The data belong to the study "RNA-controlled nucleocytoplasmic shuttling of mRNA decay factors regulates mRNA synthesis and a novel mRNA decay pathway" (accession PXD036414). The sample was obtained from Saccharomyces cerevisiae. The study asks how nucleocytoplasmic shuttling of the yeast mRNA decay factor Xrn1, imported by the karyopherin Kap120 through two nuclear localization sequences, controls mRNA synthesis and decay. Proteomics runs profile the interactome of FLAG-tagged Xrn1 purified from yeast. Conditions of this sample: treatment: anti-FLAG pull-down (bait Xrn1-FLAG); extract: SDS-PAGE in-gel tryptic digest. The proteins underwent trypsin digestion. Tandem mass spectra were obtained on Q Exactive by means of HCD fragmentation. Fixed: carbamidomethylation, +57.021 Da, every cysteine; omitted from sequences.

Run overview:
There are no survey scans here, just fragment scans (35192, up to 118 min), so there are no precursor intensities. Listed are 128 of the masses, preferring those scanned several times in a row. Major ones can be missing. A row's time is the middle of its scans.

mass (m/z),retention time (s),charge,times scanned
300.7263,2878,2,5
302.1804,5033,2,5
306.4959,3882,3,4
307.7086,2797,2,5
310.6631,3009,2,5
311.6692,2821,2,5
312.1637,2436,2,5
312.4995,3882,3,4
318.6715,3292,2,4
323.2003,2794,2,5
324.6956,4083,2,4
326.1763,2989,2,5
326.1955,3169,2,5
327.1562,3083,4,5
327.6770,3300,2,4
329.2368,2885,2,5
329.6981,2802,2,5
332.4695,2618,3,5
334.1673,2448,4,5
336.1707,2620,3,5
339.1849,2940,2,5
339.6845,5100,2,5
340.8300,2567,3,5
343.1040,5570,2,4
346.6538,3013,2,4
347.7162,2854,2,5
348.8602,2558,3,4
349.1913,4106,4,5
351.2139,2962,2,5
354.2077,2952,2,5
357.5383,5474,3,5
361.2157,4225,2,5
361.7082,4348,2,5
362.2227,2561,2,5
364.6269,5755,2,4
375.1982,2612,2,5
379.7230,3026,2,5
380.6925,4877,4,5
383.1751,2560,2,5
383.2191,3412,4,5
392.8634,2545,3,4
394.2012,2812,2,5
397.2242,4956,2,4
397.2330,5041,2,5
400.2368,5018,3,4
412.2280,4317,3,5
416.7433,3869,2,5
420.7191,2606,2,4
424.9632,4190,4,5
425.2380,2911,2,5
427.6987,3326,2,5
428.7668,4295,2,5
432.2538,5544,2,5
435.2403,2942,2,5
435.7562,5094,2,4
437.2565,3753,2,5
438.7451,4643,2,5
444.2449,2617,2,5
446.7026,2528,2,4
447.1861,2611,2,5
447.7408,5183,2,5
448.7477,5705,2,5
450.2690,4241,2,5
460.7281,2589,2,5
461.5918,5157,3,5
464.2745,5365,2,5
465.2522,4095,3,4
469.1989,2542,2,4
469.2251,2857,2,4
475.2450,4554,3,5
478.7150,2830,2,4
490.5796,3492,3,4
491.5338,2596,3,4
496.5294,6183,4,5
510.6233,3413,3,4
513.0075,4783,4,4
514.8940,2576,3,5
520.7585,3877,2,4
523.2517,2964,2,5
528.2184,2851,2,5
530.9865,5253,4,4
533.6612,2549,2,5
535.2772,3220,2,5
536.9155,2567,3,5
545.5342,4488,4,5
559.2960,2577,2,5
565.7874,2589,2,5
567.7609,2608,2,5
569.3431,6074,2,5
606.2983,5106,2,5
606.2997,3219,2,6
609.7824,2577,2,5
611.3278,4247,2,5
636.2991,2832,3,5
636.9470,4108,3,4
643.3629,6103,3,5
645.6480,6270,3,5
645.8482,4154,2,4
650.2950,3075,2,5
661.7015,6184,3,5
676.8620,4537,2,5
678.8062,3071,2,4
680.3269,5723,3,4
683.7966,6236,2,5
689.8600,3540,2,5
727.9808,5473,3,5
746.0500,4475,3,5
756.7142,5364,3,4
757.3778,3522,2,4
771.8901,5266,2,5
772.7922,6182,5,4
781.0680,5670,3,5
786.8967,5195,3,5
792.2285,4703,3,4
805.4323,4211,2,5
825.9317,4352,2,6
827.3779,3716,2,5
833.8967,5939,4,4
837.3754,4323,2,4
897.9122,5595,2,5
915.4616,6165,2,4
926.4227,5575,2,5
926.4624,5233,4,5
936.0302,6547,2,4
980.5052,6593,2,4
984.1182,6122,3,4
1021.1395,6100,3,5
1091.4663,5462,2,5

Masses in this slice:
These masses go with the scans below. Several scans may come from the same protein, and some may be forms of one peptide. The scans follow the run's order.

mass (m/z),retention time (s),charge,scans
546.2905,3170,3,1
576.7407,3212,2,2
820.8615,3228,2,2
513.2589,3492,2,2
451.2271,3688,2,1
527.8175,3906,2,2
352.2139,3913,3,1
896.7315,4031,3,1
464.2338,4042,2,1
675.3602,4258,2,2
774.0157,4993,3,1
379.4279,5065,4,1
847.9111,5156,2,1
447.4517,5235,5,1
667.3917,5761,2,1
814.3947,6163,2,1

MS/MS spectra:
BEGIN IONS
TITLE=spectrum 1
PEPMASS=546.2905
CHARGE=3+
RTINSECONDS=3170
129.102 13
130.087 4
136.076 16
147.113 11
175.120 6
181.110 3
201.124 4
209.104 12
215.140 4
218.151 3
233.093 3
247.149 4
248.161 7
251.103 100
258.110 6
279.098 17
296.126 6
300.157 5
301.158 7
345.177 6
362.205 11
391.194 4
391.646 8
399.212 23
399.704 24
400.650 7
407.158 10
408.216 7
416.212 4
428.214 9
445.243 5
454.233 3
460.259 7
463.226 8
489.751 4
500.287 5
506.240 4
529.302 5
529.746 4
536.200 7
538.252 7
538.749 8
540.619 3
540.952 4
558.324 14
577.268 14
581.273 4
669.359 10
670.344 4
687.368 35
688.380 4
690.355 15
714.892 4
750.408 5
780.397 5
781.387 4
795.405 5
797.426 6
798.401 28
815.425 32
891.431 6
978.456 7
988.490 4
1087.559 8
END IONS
Candidate sequences:
- HAVNKPSNVLNSSNR [0.90]
Source protein: 56 kDa U1 small nuclear ribonucleoprotein component (SNU56, Q03782)
Explained peaks: y1 at 175.120; y4 at 463.226; y5 at 577.268; y6 at 690.355; y10 at 1087.559; y13^2+ at 714.892; y14^2+ at 750.408; b2 at 209.104; b8-NH3^2+ at 416.212; a2 at 181.110; p-NH3^3+ at 540.619; p-NH3^3+ iso1 at 540.952

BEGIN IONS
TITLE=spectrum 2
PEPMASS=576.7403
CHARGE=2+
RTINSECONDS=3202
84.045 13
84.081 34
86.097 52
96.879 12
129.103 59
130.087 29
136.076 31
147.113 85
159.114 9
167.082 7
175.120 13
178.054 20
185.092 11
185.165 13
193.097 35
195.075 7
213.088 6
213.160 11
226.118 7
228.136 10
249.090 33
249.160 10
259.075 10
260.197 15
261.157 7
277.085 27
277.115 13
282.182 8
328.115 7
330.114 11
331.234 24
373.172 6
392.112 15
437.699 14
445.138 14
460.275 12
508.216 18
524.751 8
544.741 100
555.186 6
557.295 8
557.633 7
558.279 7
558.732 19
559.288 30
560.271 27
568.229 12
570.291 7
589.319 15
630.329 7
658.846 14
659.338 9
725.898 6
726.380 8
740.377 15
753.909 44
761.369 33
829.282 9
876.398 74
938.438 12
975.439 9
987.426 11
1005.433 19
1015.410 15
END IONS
Candidate sequences:
- M(+15.99)EDGDEEALK [0.99]
Source protein: Arginine--tRNA ligase, cytoplasmic (YDR341C, Q05506)
Explained peaks: y1 at 147.113; y2 at 260.197; y3 at 331.234; y4 at 460.275; y5 at 589.319; y7 at 761.369; y8 at 876.398; y9 at 1005.433; b2 at 277.085; b3 at 392.112; y1-H2O at 129.103; y1-NH3 at 130.087; y9-H2O at 987.426; b2-CH4SO at 213.088; b2-H2O at 259.075; b3-CH4SO at 328.115; b8-CH4SO at 829.282; a2 at 249.090; p-CH4SO^2+ at 544.741; p-NH3^2+ at 568.229; imm. E-H2O at 84.045; imm. K-NH3 at 84.081; imm. L/I at 86.097

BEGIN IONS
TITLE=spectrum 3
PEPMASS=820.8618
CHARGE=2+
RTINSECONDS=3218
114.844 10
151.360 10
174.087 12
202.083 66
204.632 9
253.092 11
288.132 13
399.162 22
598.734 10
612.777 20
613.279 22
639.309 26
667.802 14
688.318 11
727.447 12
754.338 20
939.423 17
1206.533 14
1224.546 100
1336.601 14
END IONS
Candidate sequences:
- NSSQPSTANN(+0.98)GSNSFK [0.85]
Source protein: Tyrosine-protein phosphatase CDC14 (CDC14, Q00684)
Explained peaks: y6 at 639.309; y7 at 754.338; y9 at 939.423; y12 at 1224.546; y12^2+ at 612.777; b2 at 202.083; y12-H2O at 1206.533; y13-H2O^2+ at 667.802; b4-H2O at 399.162; a2 at 174.087; y12^2+ iso1 at 613.279

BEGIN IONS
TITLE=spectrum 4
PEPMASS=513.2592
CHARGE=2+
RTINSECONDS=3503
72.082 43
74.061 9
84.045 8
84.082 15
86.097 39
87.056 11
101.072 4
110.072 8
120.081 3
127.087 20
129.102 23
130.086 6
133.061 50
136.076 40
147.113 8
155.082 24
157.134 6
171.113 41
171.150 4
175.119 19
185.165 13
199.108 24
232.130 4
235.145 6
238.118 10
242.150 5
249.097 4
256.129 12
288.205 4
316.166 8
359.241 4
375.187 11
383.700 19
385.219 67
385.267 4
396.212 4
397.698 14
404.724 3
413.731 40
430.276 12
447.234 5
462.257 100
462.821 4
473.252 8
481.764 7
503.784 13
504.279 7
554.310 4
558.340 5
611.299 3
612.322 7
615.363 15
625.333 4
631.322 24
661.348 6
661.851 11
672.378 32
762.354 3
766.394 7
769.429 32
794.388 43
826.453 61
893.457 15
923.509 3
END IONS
Candidate sequences: no reliable match

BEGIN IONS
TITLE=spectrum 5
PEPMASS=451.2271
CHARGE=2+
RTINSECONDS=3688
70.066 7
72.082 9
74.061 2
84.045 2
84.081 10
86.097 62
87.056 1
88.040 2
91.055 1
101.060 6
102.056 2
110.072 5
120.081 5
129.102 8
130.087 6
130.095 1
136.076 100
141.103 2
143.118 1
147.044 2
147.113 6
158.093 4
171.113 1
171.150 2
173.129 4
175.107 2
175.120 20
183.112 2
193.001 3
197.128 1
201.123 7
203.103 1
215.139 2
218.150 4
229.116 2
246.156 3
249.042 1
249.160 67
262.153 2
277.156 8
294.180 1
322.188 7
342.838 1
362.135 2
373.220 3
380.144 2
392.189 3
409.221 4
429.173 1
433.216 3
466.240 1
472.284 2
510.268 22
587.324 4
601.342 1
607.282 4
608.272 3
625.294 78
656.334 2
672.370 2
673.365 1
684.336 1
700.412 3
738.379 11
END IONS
Candidate sequences:
- YIDTYAR [0.99]
Source protein: Arginine--tRNA ligase, cytoplasmic (YDR341C, Q05506)
Explained peaks: y1 at 175.120; y2 at 246.156; y3 at 409.221; y4 at 510.268; y5 at 625.294; y6 at 738.379; b2 at 277.156; y1-NH3 at 158.093; y5-H2O at 607.282; y5-NH3 at 608.272; a2 at 249.160; internal DTY-H2O at 362.135; internal DTY at 380.144; imm. T at 74.061; imm. L/I at 86.097; imm. D at 88.040; imm. Y at 136.076

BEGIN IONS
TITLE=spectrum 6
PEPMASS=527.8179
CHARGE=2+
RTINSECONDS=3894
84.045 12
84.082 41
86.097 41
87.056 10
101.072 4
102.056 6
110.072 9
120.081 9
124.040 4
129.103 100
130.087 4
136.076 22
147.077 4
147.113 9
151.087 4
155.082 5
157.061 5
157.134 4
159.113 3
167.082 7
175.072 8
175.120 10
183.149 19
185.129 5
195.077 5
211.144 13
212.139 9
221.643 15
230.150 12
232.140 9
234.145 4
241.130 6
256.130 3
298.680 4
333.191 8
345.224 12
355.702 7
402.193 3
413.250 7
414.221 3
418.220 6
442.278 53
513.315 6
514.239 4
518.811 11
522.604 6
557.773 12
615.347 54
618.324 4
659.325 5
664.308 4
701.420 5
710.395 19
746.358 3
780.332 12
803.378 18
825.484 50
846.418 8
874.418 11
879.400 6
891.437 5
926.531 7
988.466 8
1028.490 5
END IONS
Candidate sequences:
- KTPIPSLGNK [0.90]
Source protein: Zuotin (ZUO1, P32527)
Explained peaks: y1 at 147.113; y6 at 615.347; y8 at 825.484; y8^2+ at 413.250; y9 at 926.531; b2 at 230.150; y1-H2O at 129.103; y1-NH3 at 130.087; b2-H2O at 212.139; p-H2O^2+ at 518.811; imm. K-NH3 at 84.082; imm. L/I at 86.097; imm. N at 87.056

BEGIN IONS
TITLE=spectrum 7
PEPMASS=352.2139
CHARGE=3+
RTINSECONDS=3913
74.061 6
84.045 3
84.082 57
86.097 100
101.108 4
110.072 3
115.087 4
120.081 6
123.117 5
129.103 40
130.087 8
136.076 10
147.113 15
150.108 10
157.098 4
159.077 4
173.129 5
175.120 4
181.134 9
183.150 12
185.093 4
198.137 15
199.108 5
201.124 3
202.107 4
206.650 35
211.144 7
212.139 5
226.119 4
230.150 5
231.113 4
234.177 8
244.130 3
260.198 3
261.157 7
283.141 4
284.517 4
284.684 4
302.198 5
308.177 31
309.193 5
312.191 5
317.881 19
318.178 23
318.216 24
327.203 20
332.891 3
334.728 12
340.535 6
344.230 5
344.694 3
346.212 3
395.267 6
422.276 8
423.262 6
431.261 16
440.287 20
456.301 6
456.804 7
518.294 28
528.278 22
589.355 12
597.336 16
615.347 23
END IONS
The same neutral mass as scan 6, in a different charge state and at about the same time. The peaks in common include scan 6's b2, y1 and y6.
Candidate sequences:
- KTPIPSLGNK [0.99]
Source protein: Zuotin (ZUO1, P32527)
Explained peaks: y1 at 147.113; y1^2+ at 74.061; y2 at 261.157; y3 at 318.178; y4 at 431.261; y5 at 518.294; y6 at 615.347; y6^2+ at 308.177; b2 at 230.150; b3 at 327.203; b4 at 440.287; y1-H2O at 129.103; y1-NH3 at 130.087; y2-NH3 at 244.130; y6-H2O at 597.336; b2-H2O at 212.139; b3-H2O at 309.193; b4-H2O at 422.276; b4-NH3 at 423.262; a1 at 101.108; p-H2O^3+ at 346.212; internal PS-CO at 157.098; internal SL-CO at 173.129; internal PI-CO at 183.150; internal PS at 185.093; internal TP at 199.108; internal SL at 201.124; internal PI at 211.144; internal TPI at 312.191; imm. K-NH3 at 84.082; imm. L/I at 86.097

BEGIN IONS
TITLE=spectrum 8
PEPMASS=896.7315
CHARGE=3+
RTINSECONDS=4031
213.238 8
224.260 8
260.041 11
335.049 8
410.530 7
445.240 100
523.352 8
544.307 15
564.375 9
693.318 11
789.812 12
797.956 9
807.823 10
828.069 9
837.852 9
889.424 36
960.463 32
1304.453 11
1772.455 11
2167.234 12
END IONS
Candidate sequences:
- VSSFNHSSSGM(+15.99)TSSDSLASEEVPSNK selected as M+1 [0.60]
Source protein: Oxysterol-binding protein homolog 3 (OSH3, P38713), if the peptide is right
Explained peaks: y4 at 445.240; y5 at 544.307; y8 at 889.424; y9 at 960.463; b16^2+ at 807.823

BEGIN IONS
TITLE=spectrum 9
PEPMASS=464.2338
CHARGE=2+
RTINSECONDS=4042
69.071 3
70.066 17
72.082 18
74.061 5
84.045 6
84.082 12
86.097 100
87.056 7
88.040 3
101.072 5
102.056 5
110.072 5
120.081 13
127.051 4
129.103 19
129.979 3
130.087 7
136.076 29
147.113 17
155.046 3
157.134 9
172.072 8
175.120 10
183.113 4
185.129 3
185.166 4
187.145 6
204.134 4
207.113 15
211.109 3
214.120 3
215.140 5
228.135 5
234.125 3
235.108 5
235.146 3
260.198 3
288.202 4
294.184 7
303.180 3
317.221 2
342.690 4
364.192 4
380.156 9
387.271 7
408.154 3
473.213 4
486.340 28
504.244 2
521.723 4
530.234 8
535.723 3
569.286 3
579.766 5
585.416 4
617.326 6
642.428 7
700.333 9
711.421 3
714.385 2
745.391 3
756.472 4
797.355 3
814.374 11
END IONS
Candidate sequences:
- INNYEFK [0.95]
Source protein: Arginine--tRNA ligase, cytoplasmic (YDR341C, Q05506)
Explained peaks: y1 at 147.113; y2 at 294.184; y5 at 700.333; y6 at 814.374; b2 at 228.135; y1-H2O at 129.103; y1-NH3 at 130.087; y6-NH3 at 797.355; b2-NH3 at 211.109; imm. E-H2O at 84.045; imm. K-NH3 at 84.082; imm. L/I at 86.097; imm. N at 87.056; imm. E at 102.056; imm. F at 120.081; imm. Y at 136.076

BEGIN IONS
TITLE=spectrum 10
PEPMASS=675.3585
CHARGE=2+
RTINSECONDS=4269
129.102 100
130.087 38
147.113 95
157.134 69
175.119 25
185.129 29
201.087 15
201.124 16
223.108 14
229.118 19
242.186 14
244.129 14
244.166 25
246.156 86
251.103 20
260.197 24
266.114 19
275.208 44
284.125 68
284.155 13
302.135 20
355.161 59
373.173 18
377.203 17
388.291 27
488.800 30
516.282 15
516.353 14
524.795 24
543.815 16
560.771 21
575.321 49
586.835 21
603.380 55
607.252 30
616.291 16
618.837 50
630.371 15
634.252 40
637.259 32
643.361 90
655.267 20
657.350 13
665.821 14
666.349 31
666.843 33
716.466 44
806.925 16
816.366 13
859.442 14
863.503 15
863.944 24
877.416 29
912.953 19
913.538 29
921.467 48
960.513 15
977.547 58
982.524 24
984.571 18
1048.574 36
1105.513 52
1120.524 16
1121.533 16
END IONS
Candidate sequences:
- (+42.01)-ASTANM(+15.99)ISQLKK [0.99]
Source protein: Arginine--tRNA ligase, cytoplasmic (YDR341C, Q05506)
Explained peaks: y1 at 147.113; y2 at 275.208; y3 at 388.291; y4 at 516.353; y5 at 603.380; y6 at 716.466; y7 at 863.503; y8 at 977.547; y9 at 1048.574; y9^2+ at 524.795; y10^2+ at 575.321; y11^2+ at 618.837; b2 at 201.087; b3 at 302.135; b4 at 373.173; b6 at 634.252; y1-H2O at 129.102; y1-NH3 at 130.087; y8-NH3 at 960.513; y9-NH3^2+ at 516.282; y11-CH4SO^2+ at 586.835; b3-H2O at 284.125; b4-H2O at 355.161; b8-H2O at 816.366; p-CH4SO^2+ at 643.361; p-H2O^2+ at 666.349; p-NH3^2+ at 666.843; internal IS at 201.124; internal LK at 242.186

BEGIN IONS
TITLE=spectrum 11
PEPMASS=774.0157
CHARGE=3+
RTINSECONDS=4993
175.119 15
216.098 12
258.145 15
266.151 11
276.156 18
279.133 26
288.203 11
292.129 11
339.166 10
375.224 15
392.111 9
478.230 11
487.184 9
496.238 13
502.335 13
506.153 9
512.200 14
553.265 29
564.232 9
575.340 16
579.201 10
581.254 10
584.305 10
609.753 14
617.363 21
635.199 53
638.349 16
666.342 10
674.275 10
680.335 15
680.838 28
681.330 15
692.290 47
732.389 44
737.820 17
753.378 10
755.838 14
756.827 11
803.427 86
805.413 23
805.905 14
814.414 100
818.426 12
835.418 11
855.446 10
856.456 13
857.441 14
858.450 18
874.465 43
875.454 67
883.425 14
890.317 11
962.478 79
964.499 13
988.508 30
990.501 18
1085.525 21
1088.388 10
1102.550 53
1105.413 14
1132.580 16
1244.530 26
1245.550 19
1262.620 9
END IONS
Candidate sequences:
- M(+15.99)EDNEPSATNINNAADDTILR [0.99]
Source protein: Tyrosine-protein phosphatase CDC14 (CDC14, Q00684)
Explained peaks: y1 at 175.119; y2 at 288.203; y4 at 502.335; y5 at 617.363; y6 at 732.389; y7 at 803.427; y8 at 874.465; y9 at 988.508; y10 at 1102.550; b3 at 392.111; b4 at 506.153; b5 at 635.199; b8 at 890.317; b10 at 1105.413; y8-H2O at 856.456; y8-NH3 at 857.441; y10-NH3 at 1085.525; b10-NH3 at 1088.388; internal PSATNI at 584.305

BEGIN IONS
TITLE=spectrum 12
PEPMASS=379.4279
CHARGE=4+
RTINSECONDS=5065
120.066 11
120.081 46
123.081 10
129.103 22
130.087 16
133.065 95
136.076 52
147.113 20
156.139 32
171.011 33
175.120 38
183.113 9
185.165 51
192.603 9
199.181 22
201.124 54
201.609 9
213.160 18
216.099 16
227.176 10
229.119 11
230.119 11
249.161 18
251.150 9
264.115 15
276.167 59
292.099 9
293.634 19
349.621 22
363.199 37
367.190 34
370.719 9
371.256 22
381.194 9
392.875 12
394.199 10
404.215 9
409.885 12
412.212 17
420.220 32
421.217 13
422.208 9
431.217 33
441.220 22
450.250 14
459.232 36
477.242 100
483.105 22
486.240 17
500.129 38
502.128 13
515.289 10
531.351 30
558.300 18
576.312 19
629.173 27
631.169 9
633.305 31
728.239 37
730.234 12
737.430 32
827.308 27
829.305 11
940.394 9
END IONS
Candidate sequences: none found

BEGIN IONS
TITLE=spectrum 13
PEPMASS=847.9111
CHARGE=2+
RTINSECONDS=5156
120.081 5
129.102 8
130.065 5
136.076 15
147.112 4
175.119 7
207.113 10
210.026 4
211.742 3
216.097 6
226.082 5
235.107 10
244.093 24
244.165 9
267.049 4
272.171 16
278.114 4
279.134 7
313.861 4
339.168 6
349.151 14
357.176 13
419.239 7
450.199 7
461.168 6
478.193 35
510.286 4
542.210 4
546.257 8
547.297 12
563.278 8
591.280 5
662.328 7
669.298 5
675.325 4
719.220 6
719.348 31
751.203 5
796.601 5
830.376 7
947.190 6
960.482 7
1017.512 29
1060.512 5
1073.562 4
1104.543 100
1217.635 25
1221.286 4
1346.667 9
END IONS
Candidate sequences:
- AYNEISGLQGDQFPR [0.99]
Source protein: 56 kDa U1 small nuclear ribonucleoprotein component (SNU56, Q03782)
Explained peaks: y1 at 175.119; y2 at 272.171; y3 at 419.239; y4 at 547.297; y5 at 662.328; y6 at 719.348; y8 at 960.482; y9 at 1017.512; y10 at 1104.543; y11 at 1217.635; y12 at 1346.667; b2 at 235.107; b3 at 349.151; b4 at 478.193; b5 at 591.280; y7-NH3 at 830.376; b4-NH3 at 461.168; a2 at 207.113; a4 at 450.199; internal NE-CO at 216.097; internal NE-H2O at 226.082; internal NE at 244.093; internal YN at 278.114; internal NEI-H2O at 339.168; internal NEI at 357.176; imm. F at 120.081; imm. Y at 136.076

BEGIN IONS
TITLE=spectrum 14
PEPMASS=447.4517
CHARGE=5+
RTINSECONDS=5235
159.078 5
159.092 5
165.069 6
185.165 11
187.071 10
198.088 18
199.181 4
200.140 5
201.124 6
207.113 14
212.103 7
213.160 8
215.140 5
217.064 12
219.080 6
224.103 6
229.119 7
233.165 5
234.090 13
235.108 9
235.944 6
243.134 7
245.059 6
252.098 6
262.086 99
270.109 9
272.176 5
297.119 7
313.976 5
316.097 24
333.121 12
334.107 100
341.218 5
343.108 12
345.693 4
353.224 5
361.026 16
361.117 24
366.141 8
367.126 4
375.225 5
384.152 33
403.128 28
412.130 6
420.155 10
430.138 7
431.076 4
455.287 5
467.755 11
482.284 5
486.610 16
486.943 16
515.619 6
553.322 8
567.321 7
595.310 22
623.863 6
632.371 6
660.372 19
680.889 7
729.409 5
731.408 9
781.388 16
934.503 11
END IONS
Candidate sequences:
- VIIEFSSPNIAKPFHAGHLR [0.90]
Source protein: Arginine--tRNA ligase, cytoplasmic (YDR341C, Q05506)
Explained peaks: y4 at 482.284; y5 at 553.322; y6^2+ at 345.693; y8 at 934.503; y8^2+ at 467.755; y10^2+ at 567.321; y11^2+ at 623.863; y12^2+ at 680.889; y13^2+ at 729.409; y13^3+ at 486.610; y14^3+ at 515.619; b2 at 213.160; b4 at 455.287; a2 at 185.165; y13^3+ iso1 at 486.943

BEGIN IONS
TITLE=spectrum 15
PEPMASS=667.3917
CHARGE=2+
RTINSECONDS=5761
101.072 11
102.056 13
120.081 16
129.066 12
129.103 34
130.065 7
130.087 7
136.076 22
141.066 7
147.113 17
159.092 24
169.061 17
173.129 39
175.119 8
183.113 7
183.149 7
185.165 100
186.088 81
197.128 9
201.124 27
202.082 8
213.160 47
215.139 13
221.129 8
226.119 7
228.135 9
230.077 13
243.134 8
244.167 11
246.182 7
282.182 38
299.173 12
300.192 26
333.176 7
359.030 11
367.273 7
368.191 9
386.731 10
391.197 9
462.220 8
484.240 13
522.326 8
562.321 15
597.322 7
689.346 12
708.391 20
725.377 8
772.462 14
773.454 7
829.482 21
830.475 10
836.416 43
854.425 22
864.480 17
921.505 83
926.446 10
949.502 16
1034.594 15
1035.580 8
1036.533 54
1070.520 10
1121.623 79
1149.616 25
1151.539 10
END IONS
Candidate sequences:
- VISIGGVGEYIVK [0.99]
Source protein: 56 kDa U1 small nuclear ribonucleoprotein component (SNU56, Q03782)
Explained peaks: y1 at 147.113; y2 at 246.182; y4 at 522.326; y6 at 708.391; y8 at 864.480; y9 at 921.505; y10 at 1034.594; y11 at 1121.623; b2 at 213.160; b3 at 300.192; y1-H2O at 129.103; y1-NH3 at 130.087; b3-H2O at 282.182; a2 at 185.165; internal IGG at 228.135; imm. E at 102.056; imm. Y at 136.076
Probable co-eluting peptide: GQISIFNIEDAK (2+, m/z 667.85): b2 at 186.088; b3 at 299.173; y3 at 333.176; y4 at 462.220; y6 at 689.346; y7 at 836.416; y8 at 949.502; y9 at 1036.533; y10 at 1149.616

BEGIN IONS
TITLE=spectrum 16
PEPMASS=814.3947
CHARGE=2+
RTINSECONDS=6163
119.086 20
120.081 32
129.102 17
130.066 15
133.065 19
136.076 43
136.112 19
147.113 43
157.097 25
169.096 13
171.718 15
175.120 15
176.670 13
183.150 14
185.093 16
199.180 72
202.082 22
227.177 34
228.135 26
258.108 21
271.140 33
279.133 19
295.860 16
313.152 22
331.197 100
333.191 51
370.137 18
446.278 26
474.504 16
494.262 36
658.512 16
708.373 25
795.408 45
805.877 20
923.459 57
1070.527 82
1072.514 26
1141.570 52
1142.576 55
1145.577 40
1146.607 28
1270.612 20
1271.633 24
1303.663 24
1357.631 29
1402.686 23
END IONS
Candidate sequences:
- VGNSEAFQSFDIWK [0.99]
Source protein: 56 kDa U1 small nuclear ribonucleoprotein component (SNU56, Q03782)
Explained peaks: y1 at 147.113; y2 at 333.191; y3 at 446.278; y5 at 708.373; y6 at 795.408; y7 at 923.459; y8 at 1070.527; y9 at 1141.570; y10 at 1270.612; y11 at 1357.631; b2 at 157.097; b3 at 271.140; a2 at 129.102; p-NH3^2+ at 805.877; imm. F at 120.081; y9 iso1 at 1142.576

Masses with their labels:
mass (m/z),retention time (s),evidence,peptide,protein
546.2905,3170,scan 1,HAVNKPSNVLNSSNR,SNU56
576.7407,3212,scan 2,M(+15.99)EDGDEEALK,YDR341C
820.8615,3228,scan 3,NSSQPSTANN(+0.98)GSNSFK,CDC14
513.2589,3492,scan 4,unknown,-
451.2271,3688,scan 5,YIDTYAR,YDR341C
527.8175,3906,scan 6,KTPIPSLGNK,ZUO1
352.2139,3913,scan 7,KTPIPSLGNK,ZUO1
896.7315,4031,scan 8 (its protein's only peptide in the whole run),VSSFNHSSSGM(+15.99)TSSDSLASEEVPSNK selected as M+1 (uncertain),"OSH3, if the peptide is right (rests on one peptide)"
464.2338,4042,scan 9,INNYEFK,YDR341C
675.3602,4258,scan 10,(+42.01)-ASTANM(+15.99)ISQLKK,YDR341C
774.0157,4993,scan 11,M(+15.99)EDNEPSATNINNAADDTILR,CDC14
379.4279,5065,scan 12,unknown,-
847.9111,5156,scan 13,AYNEISGLQGDQFPR,SNU56
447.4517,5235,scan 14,VIIEFSSPNIAKPFHAGHLR,YDR341C
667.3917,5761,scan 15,VISIGGVGEYIVK,SNU56
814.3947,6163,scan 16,VGNSEAFQSFDIWK,SNU56

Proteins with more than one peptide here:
- Scans 1, 13, 15 and 16: 4 peptides of 56 kDa U1 small nuclear ribonucleoprotein component (SNU56, Q03782). These scans cover residues 36-49, 290-304, 338-352 and 469-481 of its 492 residues.
- Scans 2, 5, 9, 10 and 14: 5 peptides of Arginine--tRNA ligase, cytoplasmic (YDR341C, Q05506). These scans cover residues 2-13, 145-164, 255-264, 277-283 and 468-474 of its 607 residues.
- Scans 3 and 11: 2 peptides of Tyrosine-protein phosphatase CDC14 (CDC14, Q00684). These scans cover residues 406-421 and 500-520 of its 551 residues.